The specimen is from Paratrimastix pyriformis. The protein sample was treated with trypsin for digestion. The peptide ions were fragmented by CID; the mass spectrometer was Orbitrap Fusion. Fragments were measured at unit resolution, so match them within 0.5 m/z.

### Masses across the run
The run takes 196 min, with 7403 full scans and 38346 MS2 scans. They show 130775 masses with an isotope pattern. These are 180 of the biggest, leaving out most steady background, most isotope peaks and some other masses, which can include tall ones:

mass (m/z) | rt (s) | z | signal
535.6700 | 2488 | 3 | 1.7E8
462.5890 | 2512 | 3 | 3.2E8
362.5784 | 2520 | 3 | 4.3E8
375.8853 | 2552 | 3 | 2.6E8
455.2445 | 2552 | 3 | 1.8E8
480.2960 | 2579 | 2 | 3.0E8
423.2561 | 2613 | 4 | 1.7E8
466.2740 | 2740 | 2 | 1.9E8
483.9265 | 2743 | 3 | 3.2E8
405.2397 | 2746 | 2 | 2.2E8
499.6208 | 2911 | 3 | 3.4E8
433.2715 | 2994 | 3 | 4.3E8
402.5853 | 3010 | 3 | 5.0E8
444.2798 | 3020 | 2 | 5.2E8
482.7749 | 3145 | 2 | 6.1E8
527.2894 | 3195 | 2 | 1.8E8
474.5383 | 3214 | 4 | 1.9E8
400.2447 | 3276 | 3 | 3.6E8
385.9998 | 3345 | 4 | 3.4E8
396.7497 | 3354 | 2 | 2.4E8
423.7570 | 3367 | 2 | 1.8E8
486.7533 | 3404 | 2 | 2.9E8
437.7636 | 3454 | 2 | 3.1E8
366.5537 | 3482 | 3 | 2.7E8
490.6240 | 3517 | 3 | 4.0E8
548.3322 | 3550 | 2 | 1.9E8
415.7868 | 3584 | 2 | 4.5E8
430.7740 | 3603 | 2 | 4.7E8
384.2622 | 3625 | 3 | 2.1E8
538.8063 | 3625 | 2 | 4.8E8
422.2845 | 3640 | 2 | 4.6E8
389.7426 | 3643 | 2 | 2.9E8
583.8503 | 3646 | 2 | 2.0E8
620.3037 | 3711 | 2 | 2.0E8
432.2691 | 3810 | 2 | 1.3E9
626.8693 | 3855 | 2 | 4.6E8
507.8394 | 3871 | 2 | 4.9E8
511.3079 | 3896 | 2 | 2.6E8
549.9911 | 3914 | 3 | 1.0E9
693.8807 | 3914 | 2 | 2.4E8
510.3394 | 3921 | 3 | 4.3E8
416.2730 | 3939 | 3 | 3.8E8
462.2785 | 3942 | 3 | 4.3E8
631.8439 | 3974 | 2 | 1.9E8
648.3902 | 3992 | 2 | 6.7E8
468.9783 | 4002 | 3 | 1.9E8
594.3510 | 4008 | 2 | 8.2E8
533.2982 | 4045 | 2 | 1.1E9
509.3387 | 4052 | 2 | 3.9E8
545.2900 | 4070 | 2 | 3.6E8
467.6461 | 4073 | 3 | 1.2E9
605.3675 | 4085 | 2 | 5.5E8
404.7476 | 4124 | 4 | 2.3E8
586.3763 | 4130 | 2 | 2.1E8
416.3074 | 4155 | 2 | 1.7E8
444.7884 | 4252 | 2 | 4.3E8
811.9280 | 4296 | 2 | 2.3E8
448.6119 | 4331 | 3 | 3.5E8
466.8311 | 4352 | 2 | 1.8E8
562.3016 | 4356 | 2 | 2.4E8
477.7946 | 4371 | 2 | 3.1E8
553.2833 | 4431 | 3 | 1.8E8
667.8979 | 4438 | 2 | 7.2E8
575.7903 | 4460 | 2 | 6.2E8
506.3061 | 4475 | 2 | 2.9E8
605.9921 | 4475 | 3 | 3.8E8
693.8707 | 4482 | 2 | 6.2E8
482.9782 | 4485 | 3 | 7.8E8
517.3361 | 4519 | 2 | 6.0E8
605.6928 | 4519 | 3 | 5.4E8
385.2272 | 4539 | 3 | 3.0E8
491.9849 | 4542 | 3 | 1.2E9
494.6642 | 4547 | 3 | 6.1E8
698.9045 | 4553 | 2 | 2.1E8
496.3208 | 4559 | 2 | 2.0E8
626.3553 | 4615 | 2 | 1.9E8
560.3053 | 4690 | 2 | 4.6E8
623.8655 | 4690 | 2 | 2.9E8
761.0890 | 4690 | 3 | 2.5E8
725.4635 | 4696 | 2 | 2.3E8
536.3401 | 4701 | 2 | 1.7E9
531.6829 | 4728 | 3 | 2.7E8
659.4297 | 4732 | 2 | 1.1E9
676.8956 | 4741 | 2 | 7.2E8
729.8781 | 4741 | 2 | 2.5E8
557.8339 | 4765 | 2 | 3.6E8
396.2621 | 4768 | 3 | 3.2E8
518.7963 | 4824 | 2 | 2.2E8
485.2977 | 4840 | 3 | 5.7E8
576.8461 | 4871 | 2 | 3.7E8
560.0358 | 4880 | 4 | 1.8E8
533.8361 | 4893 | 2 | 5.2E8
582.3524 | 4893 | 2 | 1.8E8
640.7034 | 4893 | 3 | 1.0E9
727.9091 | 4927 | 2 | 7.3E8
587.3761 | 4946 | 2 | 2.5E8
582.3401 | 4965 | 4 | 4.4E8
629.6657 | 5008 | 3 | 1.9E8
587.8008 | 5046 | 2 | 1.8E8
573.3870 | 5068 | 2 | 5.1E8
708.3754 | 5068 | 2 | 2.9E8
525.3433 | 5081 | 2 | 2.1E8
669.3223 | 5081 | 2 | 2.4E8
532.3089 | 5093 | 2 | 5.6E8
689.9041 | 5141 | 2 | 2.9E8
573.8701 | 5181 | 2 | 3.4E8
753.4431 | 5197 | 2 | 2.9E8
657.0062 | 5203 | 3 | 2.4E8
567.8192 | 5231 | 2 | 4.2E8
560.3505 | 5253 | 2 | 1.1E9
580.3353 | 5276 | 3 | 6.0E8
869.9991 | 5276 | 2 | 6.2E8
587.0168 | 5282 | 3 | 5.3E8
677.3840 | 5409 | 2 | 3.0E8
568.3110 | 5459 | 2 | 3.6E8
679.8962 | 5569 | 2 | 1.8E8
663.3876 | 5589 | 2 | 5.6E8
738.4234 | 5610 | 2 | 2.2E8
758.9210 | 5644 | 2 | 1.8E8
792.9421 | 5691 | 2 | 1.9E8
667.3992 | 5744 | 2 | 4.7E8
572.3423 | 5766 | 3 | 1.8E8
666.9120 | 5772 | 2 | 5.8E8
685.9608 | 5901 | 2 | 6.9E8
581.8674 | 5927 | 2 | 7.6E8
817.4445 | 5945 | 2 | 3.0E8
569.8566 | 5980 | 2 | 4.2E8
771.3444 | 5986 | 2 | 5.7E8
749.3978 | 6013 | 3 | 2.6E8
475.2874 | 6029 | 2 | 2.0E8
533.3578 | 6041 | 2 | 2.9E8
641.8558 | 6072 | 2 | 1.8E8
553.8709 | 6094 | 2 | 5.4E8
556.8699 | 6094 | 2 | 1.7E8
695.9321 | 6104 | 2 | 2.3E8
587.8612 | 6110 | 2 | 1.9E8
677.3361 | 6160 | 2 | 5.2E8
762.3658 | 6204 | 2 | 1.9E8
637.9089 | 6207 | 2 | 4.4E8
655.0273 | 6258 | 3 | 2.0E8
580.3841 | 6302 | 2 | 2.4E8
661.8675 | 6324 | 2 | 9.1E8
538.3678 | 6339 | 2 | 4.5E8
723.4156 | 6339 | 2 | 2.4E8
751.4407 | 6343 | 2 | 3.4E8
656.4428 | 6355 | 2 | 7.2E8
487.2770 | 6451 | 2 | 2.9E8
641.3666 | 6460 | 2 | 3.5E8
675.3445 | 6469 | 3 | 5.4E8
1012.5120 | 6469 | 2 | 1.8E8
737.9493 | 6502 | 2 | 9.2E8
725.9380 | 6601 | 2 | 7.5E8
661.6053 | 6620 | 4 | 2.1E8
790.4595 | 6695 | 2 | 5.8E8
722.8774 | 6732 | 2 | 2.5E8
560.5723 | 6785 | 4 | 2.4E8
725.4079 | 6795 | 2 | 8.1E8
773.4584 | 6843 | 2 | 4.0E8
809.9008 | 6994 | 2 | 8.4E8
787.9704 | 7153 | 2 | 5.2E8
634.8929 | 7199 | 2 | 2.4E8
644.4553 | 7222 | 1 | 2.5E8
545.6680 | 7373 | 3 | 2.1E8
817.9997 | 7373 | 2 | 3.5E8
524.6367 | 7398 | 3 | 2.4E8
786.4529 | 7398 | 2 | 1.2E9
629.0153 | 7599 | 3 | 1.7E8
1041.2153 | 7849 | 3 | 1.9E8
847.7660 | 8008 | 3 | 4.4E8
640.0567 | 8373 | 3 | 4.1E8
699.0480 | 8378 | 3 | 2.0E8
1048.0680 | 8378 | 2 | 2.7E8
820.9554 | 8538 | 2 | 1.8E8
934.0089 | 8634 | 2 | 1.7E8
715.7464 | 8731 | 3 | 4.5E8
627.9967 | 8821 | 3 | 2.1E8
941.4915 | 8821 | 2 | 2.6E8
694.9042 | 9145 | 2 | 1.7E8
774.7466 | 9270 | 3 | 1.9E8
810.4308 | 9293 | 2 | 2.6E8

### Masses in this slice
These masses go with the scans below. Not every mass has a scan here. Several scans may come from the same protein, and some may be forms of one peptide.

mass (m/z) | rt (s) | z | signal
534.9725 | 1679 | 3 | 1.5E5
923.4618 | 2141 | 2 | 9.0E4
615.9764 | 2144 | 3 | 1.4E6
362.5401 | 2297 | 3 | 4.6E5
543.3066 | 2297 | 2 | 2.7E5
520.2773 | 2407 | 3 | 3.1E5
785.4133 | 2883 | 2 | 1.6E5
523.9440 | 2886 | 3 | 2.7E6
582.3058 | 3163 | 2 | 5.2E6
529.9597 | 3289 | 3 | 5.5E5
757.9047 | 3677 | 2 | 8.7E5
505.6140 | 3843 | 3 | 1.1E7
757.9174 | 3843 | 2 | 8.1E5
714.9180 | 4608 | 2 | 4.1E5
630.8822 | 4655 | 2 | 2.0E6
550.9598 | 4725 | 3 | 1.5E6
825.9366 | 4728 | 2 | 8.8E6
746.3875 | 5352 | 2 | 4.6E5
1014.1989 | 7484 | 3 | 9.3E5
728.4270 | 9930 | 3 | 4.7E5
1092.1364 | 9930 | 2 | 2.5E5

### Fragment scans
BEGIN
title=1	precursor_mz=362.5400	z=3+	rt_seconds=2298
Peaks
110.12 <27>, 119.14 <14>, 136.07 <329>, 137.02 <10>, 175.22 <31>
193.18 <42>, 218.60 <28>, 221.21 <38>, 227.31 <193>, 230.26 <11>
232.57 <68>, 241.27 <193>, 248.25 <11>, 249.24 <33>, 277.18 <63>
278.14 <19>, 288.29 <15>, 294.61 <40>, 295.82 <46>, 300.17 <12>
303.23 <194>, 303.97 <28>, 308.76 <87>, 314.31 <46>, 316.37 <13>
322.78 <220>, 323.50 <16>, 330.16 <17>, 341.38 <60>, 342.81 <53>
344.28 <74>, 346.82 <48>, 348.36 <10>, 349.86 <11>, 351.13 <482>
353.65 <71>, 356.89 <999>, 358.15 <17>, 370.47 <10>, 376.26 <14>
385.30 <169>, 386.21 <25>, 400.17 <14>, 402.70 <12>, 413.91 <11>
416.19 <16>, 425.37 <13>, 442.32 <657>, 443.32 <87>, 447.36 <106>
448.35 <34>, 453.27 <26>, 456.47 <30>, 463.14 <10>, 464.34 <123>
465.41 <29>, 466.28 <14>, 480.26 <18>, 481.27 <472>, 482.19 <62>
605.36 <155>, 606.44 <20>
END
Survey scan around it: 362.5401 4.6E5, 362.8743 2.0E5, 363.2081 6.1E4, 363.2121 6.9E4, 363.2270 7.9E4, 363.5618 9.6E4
Interpretation: (tmt)-NHYGPLR (confident)
Protein: RRM domain-containing protein (PAPYR_5114, A0ABQ8UIK3)
Peak labels: 110.12 imm(H); 136.07 imm(Y); 175.22 y1+; 193.18 y3++; 241.27 b2++; 303.23 y5++; 322.78 b3++; 344.28 b1+; 351.13 b4++; 356.89 parent-H2O+++; 385.30 y3+; 386.21 y3+ 13C; 442.32 y4+; 443.32 y4+ 13C; 447.36 b6-H2O++; 453.27 a2+; 456.47 b6++; 464.34 b2-NH3+; 465.41 b2-NH3+ 13C; 481.27 b2+; 482.19 b2+ 13C; 605.36 y5+; 606.44 y5+ 13C

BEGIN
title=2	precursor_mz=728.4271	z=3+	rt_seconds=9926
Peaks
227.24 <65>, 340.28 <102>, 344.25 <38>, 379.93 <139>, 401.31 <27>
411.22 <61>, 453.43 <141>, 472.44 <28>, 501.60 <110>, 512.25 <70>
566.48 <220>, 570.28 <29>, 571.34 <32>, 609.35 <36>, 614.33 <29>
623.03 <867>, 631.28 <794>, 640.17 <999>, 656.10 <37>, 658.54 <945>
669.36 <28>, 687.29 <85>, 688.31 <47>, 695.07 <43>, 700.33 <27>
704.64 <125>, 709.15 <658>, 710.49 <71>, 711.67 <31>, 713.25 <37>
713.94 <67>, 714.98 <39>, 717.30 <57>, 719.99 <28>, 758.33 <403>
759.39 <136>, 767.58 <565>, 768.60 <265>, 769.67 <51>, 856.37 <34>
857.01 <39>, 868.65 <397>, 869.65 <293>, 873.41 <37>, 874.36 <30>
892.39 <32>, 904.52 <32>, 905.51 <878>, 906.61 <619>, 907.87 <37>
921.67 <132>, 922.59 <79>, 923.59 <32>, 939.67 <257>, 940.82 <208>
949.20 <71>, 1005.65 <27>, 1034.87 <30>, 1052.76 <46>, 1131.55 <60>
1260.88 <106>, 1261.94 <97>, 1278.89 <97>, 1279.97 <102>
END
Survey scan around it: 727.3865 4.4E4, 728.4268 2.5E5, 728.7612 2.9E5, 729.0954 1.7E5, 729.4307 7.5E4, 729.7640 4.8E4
Interpretation: (tmt)-EAASVAFPELATPVVALLR (confident)
Protein: Ribosome assembly protein Noc2 (PAPYR_4195, A0ABQ8UNC4)
Peak labels: 379.93 b6++; 401.31 y3+; 453.43 b7++; 472.44 y4+; 566.48 b9++; 570.28 b4-H2O+; 623.03 b10++; 640.17 y12++; 658.54 b11++; 669.36 b5-H2O+; 704.64 y13-H2O++; 709.15 b12++; 767.58 y7+; 768.60 y7+ 13C; 868.65 y8+; 905.51 b7+; 906.61 b7+ 13C; 921.67 y9-H2O+; 939.67 y9+; 1052.76 y10+; 1131.55 b9+; 1260.88 y12-H2O+; 1261.94 y12-H2O+ 13C; 1278.89 y12+

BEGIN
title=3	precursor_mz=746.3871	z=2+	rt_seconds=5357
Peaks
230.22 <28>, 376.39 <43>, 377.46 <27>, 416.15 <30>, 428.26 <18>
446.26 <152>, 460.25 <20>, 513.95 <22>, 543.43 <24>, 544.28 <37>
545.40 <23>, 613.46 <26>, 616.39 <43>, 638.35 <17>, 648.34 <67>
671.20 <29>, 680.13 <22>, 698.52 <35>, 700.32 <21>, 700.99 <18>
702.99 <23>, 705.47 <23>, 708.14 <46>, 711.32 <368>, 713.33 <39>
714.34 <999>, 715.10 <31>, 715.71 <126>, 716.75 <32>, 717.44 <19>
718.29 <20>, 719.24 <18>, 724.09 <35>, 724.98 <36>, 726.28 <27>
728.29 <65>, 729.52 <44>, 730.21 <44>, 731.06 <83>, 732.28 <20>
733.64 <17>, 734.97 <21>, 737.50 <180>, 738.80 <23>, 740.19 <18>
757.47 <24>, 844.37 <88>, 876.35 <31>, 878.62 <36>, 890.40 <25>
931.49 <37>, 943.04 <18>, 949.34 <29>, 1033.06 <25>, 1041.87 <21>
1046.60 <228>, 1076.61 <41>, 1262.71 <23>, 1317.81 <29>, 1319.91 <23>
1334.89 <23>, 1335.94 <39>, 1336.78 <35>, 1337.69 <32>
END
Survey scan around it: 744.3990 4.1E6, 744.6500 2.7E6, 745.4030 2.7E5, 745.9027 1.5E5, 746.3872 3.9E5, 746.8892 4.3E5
Interpretation: (tmt)-WAEVESDGTIR (confident)
Protein: Polymer-forming cytoskeletal family protein (PAPYR_5261, A0ABQ8UQI2)
Peak labels: 416.15 b1+; 428.26 y4-H2O+; 446.26 y4+; 543.43 y5-H2O+; 544.28 y5-NH3+; 616.39 b3+; 648.34 y6+; 715.71 b4+; 716.75 b4+ 13C; 737.50 parent-H2O++; 844.37 b5+; 876.35 y8+; 931.49 b6+; 1046.60 b7+; 1076.61 y10+; 1317.81 b10+

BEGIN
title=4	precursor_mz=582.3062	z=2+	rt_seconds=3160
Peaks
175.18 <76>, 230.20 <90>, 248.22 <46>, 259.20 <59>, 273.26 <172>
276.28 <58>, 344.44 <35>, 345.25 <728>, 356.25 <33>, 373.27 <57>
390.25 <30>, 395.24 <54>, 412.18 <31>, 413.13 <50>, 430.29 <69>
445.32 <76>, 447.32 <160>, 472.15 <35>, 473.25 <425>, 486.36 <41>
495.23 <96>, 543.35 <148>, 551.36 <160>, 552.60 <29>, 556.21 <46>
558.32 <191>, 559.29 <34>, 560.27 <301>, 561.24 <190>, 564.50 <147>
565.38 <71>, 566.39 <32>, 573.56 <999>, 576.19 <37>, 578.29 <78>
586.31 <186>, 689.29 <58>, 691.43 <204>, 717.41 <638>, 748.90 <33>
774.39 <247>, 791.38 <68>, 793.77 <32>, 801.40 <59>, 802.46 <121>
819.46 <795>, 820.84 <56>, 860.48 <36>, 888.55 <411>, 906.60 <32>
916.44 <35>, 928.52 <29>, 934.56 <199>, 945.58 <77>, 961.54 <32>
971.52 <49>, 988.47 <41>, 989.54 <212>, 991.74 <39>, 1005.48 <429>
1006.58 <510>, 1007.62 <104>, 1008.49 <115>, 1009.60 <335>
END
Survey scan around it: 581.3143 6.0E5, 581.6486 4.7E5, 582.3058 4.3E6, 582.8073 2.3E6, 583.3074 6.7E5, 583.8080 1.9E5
Interpretation: (tmt)-DQLMGNTR (confident)
Protein: Vesicle transport v-snare protein (PAPYR_6499, A0ABQ8UFC2)
Peak labels: 175.18 y1+; 259.20 y2-NH3+; 276.28 y2+; 345.25 b1+; 373.27 y3-NH3+; 390.25 y3+; 430.29 y4-NH3+; 445.32 a2+; 447.32 y4+; 473.25 b2+; 558.32 a3+; 573.56 parent-H2O++; 578.29 y5+; 586.31 b3+; 691.43 y6+; 717.41 b4+; 774.39 b5+; 801.40 y7-H2O+; 802.46 y7-NH3+; 819.46 y7+; 860.48 a6+; 888.55 b6+; 961.54 a7+; 971.52 b7-H2O+; 989.54 b7+

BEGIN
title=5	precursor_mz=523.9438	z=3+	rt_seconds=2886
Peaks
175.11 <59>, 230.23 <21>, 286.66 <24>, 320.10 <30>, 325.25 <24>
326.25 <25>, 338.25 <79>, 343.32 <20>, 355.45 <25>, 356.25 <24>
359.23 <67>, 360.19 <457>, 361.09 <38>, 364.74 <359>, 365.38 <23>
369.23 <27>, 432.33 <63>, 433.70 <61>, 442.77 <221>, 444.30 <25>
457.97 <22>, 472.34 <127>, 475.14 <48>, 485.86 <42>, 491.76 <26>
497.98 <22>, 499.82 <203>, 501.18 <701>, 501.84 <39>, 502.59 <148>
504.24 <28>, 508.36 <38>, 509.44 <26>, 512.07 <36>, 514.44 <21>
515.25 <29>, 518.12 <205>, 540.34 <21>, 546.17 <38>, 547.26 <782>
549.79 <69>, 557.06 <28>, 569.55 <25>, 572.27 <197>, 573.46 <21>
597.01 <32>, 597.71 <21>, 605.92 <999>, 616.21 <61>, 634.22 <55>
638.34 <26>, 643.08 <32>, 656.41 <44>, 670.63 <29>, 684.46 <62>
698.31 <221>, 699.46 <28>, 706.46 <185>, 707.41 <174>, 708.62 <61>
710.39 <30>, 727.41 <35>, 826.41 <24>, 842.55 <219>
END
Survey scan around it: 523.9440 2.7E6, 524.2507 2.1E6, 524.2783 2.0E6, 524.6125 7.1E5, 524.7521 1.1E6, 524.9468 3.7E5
Interpretation: (tmt)-ELPSADRPN(deam)GQR (fairly confident)
Protein: Vesicle transport v-snare protein (PAPYR_6499, A0ABQ8UFC2)
Peak labels: 175.11 y1+; 359.23 b1+; 360.19 y3+; 361.09 y3+ 13C; 364.74 y6++; 444.30 a2+; 472.34 b2+; 475.14 y4+; 499.82 b7++; 501.18 y9++; 518.12 parent-H2O+++; 549.79 y10++; 572.27 y5+; 573.46 y5+ 13C; 605.92 b9++; 638.34 b4-H2O+; 656.41 b4+; 698.31 b11++; 727.41 b5+; 842.55 b6+

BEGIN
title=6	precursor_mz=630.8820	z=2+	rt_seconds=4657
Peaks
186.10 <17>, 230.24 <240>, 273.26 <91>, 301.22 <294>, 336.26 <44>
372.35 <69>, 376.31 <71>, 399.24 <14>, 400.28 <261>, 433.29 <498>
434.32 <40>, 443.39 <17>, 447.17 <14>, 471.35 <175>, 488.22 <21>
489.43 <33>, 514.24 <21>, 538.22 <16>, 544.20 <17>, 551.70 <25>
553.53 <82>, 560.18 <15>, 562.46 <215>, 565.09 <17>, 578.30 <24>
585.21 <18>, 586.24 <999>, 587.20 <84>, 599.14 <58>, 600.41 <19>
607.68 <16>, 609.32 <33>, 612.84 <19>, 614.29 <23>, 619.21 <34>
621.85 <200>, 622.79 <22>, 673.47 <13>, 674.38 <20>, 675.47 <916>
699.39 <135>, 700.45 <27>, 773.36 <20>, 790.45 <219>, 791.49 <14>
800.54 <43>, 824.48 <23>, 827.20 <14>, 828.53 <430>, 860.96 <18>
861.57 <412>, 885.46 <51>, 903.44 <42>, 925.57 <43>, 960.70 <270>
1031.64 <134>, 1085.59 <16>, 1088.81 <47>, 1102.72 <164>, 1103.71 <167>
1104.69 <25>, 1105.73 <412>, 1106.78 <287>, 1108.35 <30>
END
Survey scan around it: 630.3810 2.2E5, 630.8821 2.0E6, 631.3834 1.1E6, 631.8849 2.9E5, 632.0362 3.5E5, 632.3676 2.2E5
Interpretation: (tmt)-AVADLEGK(tmt) (confident)
Protein: Ribosome assembly protein Noc2 (PAPYR_4195, A0ABQ8UNC4)
Peak labels: 273.26 a1+; 301.22 b1+; 372.35 a2+; 376.31 y1+; 400.28 b2+; 433.29 y2+; 434.32 y2+ 13C; 443.39 a3+; 471.35 b3+; 562.46 y3+; 586.24 b4+; 587.20 b4+ 13C; 621.85 parent-H2O++; 675.47 y4+; 699.39 b5+; 700.45 b5+ 13C; 790.45 y5+; 791.49 y5+ 13C; 800.54 a6+; 828.53 b6+; 861.57 y6+; 885.46 b7+; 960.70 y7+

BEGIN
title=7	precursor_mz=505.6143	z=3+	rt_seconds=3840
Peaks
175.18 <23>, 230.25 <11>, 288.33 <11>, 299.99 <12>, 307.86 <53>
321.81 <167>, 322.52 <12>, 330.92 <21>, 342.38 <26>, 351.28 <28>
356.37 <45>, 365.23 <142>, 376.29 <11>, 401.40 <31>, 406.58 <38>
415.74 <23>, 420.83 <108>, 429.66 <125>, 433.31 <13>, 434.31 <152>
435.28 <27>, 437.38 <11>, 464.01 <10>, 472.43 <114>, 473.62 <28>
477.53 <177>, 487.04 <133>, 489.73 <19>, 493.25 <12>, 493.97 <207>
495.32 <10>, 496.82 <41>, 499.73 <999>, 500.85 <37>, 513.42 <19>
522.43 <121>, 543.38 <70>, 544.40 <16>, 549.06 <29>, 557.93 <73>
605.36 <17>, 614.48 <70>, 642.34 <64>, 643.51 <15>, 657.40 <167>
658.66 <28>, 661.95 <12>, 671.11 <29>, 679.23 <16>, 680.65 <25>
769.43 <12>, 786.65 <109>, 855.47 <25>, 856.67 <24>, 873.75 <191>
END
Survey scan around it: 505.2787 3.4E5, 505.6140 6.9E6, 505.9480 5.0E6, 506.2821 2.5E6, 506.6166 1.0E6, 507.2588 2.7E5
Interpretation: (tmt)-GFAHSENAALLR (confident)
Protein: Ribosome assembly protein Noc2 (PAPYR_4195, A0ABQ8UNC4)
Peak labels: 175.18 y1+; 321.81 b4++; 365.23 b5++; 401.40 y3+; 420.83 b6-H2O++; 429.66 b6++; 434.31 b2+; 435.28 b2+ 13C; 472.43 y4+; 473.62 y4+ 13C; 487.04 b7++; 499.73 parent-H2O+++; 522.43 b8++; 543.38 y5+; 544.40 y5+ 13C; 557.93 b9++; 642.34 b4+; 643.51 b4+ 13C; 657.40 y6+; 671.11 b11++; 786.65 y7+; 873.75 y8+

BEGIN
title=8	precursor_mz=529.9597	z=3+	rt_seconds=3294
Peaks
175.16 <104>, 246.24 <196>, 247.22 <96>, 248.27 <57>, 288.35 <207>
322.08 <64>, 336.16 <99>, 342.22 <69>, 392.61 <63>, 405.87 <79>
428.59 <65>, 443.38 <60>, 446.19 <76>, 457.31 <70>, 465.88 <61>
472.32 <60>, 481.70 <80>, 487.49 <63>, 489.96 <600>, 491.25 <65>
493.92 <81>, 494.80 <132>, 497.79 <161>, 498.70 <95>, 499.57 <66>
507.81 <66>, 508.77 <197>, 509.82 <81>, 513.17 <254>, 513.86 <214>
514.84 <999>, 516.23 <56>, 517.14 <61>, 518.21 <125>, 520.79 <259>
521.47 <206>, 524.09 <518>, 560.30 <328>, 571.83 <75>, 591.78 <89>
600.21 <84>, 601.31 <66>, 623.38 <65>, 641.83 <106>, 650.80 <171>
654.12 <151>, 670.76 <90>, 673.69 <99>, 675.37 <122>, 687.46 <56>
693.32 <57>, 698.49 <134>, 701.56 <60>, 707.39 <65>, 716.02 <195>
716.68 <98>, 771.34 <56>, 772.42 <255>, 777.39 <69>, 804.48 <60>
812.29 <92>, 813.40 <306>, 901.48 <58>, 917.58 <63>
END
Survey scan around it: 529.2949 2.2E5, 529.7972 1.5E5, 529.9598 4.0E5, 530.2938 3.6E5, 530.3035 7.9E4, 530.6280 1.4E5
Interpretation: (tmt)-RVGEIEDNGTIR (confident)
Protein: Polymer-forming cytoskeletal family protein (PAPYR_5261, A0ABQ8UQI2)
Peak labels: 175.16 y1+; 288.35 y2+; 336.16 b4++; 446.19 y4+; 514.84 b7++; 560.30 y5+; 571.83 b8++; 600.21 b9++; 641.83 b10-H2O++; 650.80 b10++; 675.37 y6+; 698.49 b11-H2O++; 707.39 b11++; 804.48 y7+; 917.58 y8+

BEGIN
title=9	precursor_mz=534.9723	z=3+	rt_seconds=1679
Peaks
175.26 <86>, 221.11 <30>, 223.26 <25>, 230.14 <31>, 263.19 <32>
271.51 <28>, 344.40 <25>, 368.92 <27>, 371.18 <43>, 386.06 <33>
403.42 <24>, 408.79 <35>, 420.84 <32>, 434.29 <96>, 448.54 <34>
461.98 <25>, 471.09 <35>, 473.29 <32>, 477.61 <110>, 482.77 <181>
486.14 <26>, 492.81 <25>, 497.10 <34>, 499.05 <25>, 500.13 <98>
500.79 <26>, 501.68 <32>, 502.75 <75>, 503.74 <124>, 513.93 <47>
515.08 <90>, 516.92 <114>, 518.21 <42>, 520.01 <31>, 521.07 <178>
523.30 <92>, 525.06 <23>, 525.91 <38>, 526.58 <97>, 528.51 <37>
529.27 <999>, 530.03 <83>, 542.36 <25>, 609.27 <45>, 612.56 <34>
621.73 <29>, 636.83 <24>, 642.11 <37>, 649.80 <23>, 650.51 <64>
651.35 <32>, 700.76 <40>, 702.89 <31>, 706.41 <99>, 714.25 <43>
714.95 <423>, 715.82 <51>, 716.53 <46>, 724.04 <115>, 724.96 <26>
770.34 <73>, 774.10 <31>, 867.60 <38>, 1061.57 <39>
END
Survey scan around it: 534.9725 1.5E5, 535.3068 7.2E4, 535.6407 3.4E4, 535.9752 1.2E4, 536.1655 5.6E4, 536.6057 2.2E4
Interpretation: (tmt)-RRPPPPAGPSGER (confident)
Protein: RRM domain-containing protein (PAPYR_5114, A0ABQ8UIK3)
Peak labels: 175.26 y1+; 434.29 y9++ or b11+++; 482.77 y10++; 521.07 b8-H2O++; 529.27 parent-H2O+++; 542.36 b2+; 650.51 b11++; 714.95 b12++; 770.34 y8+; 1061.57 y11+

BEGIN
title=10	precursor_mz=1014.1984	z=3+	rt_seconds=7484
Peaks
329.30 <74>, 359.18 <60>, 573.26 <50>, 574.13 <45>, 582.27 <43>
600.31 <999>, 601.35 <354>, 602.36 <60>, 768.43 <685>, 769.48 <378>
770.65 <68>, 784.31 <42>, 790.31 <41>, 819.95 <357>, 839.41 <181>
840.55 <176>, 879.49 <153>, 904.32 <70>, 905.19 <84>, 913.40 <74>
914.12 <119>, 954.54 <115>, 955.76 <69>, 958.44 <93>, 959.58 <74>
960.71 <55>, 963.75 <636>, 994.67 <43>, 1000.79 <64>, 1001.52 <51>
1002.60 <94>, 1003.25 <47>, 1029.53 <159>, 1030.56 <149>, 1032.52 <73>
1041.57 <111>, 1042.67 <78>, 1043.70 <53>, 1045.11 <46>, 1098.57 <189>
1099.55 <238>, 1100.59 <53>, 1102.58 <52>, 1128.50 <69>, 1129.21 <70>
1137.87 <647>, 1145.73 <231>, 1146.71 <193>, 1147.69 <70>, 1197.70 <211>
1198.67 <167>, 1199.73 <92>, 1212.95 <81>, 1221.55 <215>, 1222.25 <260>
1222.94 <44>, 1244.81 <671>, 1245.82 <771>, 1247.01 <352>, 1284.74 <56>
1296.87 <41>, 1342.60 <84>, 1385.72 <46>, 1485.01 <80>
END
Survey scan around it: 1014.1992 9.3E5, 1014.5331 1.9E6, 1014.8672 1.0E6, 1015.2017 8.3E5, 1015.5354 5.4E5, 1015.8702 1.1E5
Interpretation: (tmt)-VPTQTFEIVPAATATSVGSDAPAPGSSPR (confident)
Protein: RRM domain-containing protein (PAPYR_5114, A0ABQ8UIK3)
Peak labels: 329.30 b1+; 359.18 y3+; 582.27 y6-H2O+; 600.31 y6+; 601.35 y6+ 13C; 768.43 y8+; 769.48 y8+ 13C; 839.41 y9+; 879.49 b15++; 954.54 y10+; 1000.79 b18++; 1032.52 b7+; 1041.57 y11+; 1042.67 y11+ 13C; 1098.57 y12+; 1145.73 b8+; 1146.71 b8+ 13C; 1197.70 y13+; 1198.67 y13+ 13C; 1221.55 b23++; 1244.81 b9+; 1284.74 y14+; 1385.72 y15+

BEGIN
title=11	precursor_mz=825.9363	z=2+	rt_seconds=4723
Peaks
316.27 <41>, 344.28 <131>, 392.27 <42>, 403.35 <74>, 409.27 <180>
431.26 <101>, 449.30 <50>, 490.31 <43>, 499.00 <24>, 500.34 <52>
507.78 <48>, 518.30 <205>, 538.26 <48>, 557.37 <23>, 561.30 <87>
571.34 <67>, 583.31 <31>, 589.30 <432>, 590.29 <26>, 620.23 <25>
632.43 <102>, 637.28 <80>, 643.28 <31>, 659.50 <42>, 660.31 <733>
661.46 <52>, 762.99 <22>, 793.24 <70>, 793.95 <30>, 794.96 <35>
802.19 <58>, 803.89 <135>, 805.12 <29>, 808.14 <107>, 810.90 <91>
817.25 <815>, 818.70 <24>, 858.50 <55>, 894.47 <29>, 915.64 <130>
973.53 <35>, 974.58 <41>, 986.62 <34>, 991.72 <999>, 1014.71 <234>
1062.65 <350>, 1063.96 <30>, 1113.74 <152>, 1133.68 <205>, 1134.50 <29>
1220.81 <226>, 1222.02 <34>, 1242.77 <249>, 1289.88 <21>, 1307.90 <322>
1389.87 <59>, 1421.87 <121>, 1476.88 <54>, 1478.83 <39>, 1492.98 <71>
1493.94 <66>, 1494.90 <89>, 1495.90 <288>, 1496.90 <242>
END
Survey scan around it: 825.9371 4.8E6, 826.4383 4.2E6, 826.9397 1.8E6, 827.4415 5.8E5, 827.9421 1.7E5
Interpretation: (tmt)-NSSAAPTGVVEFSR (confident)
Protein: RRM domain-containing protein (PAPYR_5114, A0ABQ8UIK3)
Peak labels: 316.27 a1+; 344.28 b1+; 392.27 y3-NH3+; 403.35 a2+; 409.27 y3+; 431.26 b2+; 490.31 a3+; 500.34 b3-H2O+; 518.30 b3+; 538.26 y4+; 561.30 a4+; 571.34 b4-H2O+; 589.30 b4+; 590.29 b4+ 13C; 632.43 a5+; 637.28 y5+; 643.28 b5-NH3+; 660.31 b5+; 661.46 b5+ 13C; 817.25 parent-H2O++; 858.50 b7+; 894.47 y8+; 915.64 b8+; 973.53 y9-H2O+; 974.58 y9-NH3+; 986.62 a9+; 991.72 y9+; 1014.71 b9+; 1062.65 y10+; 1113.74 b10+; 1133.68 y11+; 1134.50 y11+ 13C; 1220.81 y12+; 1242.77 b11+; 1289.88 y13-H2O+; 1307.90 y13+; 1389.87 b12+; 1476.88 b13+

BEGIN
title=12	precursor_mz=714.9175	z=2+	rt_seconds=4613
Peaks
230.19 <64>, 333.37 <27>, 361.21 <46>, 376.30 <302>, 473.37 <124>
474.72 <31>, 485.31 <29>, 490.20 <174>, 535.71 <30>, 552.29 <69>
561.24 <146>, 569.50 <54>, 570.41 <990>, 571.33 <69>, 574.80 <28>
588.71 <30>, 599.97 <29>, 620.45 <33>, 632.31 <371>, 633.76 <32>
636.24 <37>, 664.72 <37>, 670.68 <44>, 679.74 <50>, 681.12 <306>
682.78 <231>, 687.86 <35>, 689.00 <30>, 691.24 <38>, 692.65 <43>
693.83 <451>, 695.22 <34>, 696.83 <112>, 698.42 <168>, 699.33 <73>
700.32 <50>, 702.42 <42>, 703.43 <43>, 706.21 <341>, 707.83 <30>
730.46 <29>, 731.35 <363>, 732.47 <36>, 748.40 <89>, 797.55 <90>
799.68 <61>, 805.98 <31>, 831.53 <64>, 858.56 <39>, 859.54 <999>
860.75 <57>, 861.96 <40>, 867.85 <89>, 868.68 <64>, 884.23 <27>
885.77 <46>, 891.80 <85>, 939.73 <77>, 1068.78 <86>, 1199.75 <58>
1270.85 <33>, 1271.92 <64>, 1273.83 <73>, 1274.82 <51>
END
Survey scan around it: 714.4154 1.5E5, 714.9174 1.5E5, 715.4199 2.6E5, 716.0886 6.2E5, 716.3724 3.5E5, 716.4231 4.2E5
Interpretation: (tmt)-MEAAVQPPK(tmt) (confident)
Protein: Ribosome assembly protein Noc2 (PAPYR_4195, A0ABQ8UNC4)
Peak labels: 333.37 a1+; 361.21 b1+; 376.30 y1+; 473.37 y2+; 490.20 b2+; 561.24 b3+; 570.41 y3+; 571.33 y3+ 13C; 632.31 b4+; 698.42 y4+; 699.33 y4+ 13C; 703.43 a5+; 706.21 parent-H2O++; 731.35 b5+; 732.47 b5+ 13C; 797.55 y5+; 831.53 a6+; 859.54 b6+; 1068.78 y8+

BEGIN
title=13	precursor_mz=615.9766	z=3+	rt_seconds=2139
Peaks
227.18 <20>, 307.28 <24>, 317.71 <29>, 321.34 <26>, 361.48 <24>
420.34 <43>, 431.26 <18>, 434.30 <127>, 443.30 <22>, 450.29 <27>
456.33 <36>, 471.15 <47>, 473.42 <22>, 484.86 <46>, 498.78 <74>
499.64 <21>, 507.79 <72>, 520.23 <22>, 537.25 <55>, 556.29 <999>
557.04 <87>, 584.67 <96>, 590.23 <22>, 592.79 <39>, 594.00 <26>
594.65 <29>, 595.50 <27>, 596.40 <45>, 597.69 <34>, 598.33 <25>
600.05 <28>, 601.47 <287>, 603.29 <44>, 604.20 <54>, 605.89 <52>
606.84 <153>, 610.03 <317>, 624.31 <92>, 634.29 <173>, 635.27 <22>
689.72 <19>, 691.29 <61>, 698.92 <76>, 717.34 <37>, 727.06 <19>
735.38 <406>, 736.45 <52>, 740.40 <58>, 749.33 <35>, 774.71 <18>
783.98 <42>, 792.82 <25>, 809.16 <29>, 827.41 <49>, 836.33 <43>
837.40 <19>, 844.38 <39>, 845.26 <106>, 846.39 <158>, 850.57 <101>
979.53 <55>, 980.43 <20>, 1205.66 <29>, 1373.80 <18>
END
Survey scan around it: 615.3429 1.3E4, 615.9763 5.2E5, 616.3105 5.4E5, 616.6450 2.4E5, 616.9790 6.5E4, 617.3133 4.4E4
Interpretation: (tmt)-SRPAPEEDTPSTSSR (confident)
Protein: RRM domain-containing protein (PAPYR_5114, A0ABQ8UIK3)
Peak labels: 317.71 y6++; 321.34 b4++; 434.30 b6++; 450.29 y4+; 456.33 b2-NH3+; 473.42 b2+; 498.78 b7++; 520.23 y5-NH3+; 537.25 y5+; 556.29 b8++; 603.29 y11++; 606.84 b9++; 610.03 parent-H2O+++; 624.31 b4-NH3+; 634.29 y6+; 635.27 y6+ 13C; 698.92 b11++; 717.34 y7-H2O+; 735.38 y7+; 736.45 y7+ 13C; 740.40 b12-H2O++; 749.33 b12++; 783.98 b13-H2O++; 792.82 b13++; 827.41 b14-H2O++; 836.33 b14++; 850.57 b6-NH3+ or y8+; 1205.66 y11+

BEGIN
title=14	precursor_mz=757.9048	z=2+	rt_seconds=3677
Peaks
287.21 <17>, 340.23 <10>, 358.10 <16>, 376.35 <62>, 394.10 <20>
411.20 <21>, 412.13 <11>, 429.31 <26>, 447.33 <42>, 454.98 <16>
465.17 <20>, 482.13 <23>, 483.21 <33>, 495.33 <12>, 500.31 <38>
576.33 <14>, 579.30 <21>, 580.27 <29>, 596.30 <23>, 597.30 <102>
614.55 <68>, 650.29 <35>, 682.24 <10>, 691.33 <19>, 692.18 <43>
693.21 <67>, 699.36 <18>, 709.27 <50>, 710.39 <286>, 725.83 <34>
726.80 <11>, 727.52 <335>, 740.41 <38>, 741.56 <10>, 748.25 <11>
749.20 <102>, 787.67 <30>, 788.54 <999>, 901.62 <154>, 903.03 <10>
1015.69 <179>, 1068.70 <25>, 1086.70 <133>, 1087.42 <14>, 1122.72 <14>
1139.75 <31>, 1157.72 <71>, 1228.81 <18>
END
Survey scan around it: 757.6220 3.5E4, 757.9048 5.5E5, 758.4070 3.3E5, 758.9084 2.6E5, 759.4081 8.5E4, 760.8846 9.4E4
Interpretation: TNAAAANLPDEAK(tmt) (confident)
Protein: Vesicle transport v-snare protein (PAPYR_6499, A0ABQ8UFC2)
Peak labels: 287.21 b3+; 340.23 b4-H2O+; 376.35 y1+; 411.20 b5-H2O+; 429.31 b5+; 447.33 y2+; 483.21 b6-NH3+; 500.31 b6+; 596.30 b7-H2O+; 597.30 b7-NH3+; 614.55 b7+; 710.39 b8-NH3+; 727.52 b8+; 749.20 parent-H2O++; 788.54 y5+; 901.62 y6+; 1015.69 y7+; 1086.70 y8+; 1157.72 y9+

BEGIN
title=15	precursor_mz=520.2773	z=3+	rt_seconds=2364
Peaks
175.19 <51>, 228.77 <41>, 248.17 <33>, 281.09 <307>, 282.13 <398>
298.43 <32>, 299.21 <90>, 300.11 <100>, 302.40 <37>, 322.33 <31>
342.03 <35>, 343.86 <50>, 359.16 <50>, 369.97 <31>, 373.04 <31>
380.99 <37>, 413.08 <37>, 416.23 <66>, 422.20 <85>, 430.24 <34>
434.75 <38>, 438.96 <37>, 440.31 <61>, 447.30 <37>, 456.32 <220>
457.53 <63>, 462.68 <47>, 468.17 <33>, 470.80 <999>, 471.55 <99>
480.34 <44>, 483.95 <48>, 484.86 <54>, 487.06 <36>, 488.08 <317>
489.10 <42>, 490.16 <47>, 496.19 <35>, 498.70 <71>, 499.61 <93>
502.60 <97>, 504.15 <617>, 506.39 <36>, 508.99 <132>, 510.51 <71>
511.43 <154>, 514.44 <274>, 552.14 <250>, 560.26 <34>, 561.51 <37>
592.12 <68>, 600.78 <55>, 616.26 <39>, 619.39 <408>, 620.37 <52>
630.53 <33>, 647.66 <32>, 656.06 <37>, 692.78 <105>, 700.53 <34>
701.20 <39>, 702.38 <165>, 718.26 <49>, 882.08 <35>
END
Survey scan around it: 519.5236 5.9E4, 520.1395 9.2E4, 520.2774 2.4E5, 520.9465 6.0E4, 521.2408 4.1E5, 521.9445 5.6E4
Interpretation: (tmt)-RAPPSSDYPPSR (confident)
Protein: RRM domain-containing protein (PAPYR_5114, A0ABQ8UIK3)
Peak labels: 175.19 y1+; 456.32 y4+; 470.80 b7++; 514.44 parent-H2O+++; 552.14 y10++ or b8++; 619.39 y5+; 620.37 y5+ 13C; 692.78 b11++

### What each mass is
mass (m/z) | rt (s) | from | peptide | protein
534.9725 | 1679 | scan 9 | (tmt)-RRPPPPAGPSGER | RRM domain-containing protein (A0ABQ8UIK3)
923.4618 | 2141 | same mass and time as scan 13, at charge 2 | (tmt)-SRPAPEEDTPSTSSR | RRM domain-containing protein (A0ABQ8UIK3)
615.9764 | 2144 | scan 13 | (tmt)-SRPAPEEDTPSTSSR | RRM domain-containing protein (A0ABQ8UIK3)
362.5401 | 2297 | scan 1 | (tmt)-NHYGPLR | RRM domain-containing protein (A0ABQ8UIK3)
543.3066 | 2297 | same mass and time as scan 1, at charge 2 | (tmt)-NHYGPLR | RRM domain-containing protein (A0ABQ8UIK3)
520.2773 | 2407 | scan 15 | (tmt)-RAPPSSDYPPSR | RRM domain-containing protein (A0ABQ8UIK3)
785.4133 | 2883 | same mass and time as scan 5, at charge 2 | (tmt)-ELPSADRPN(deam)GQR | Vesicle transport v-snare protein (A0ABQ8UFC2)
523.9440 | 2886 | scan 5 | (tmt)-ELPSADRPN(deam)GQR | Vesicle transport v-snare protein (A0ABQ8UFC2)
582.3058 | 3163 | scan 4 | (tmt)-DQLMGNTR | Vesicle transport v-snare protein (A0ABQ8UFC2)
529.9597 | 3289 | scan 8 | (tmt)-RVGEIEDNGTIR | Polymer-forming cytoskeletal family protein (A0ABQ8UQI2)
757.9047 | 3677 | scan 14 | TNAAAANLPDEAK(tmt) | Vesicle transport v-snare protein (A0ABQ8UFC2)
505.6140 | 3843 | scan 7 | (tmt)-GFAHSENAALLR | Ribosome assembly protein Noc2 (A0ABQ8UNC4)
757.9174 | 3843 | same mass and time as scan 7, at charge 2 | (tmt)-GFAHSENAALLR | Ribosome assembly protein Noc2 (A0ABQ8UNC4)
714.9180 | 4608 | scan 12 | (tmt)-MEAAVQPPK(tmt) | Ribosome assembly protein Noc2 (A0ABQ8UNC4)
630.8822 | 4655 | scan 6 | (tmt)-AVADLEGK(tmt) | Ribosome assembly protein Noc2 (A0ABQ8UNC4)
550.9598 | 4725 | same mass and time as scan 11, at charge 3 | (tmt)-NSSAAPTGVVEFSR | RRM domain-containing protein (A0ABQ8UIK3)
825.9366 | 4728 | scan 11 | (tmt)-NSSAAPTGVVEFSR | RRM domain-containing protein (A0ABQ8UIK3)
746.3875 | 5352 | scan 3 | (tmt)-WAEVESDGTIR | Polymer-forming cytoskeletal family protein (A0ABQ8UQI2)
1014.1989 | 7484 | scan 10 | (tmt)-VPTQTFEIVPAATATSVGSDAPAPGSSPR | RRM domain-containing protein (A0ABQ8UIK3)
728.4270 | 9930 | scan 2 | (tmt)-EAASVAFPELATPVVALLR | Ribosome assembly protein Noc2 (A0ABQ8UNC4)
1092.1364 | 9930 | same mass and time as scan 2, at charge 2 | (tmt)-EAASVAFPELATPVVALLR | Ribosome assembly protein Noc2 (A0ABQ8UNC4)

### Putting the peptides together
- Scans 1, 9, 10, 11, 13 and 15: 6 peptides of RRM domain-containing protein (PAPYR_5114, A0ABQ8UIK3). These scans cover residues 117-145, 166-180, 324-337, 375-386, 422-428 and 604-616 of its 744 residues.
- Scans 2, 6, 7 and 12: 4 peptides of Ribosome assembly protein Noc2 (PAPYR_4195, A0ABQ8UNC4). These scans cover residues 531-549, 594-601, 733-741 and 896-907 of its 1037 residues.
- Scans 3 and 8: 2 peptides of Polymer-forming cytoskeletal family protein (PAPYR_5261, A0ABQ8UQI2). These scans cover residues 12-22 and 75-86 of its 122 residues.
- Scans 4, 5 and 14: 3 peptides of Vesicle transport v-snare protein (PAPYR_6499, A0ABQ8UFC2). These scans cover residues 59-70, 86-98 and 122-129 of its 263 residues.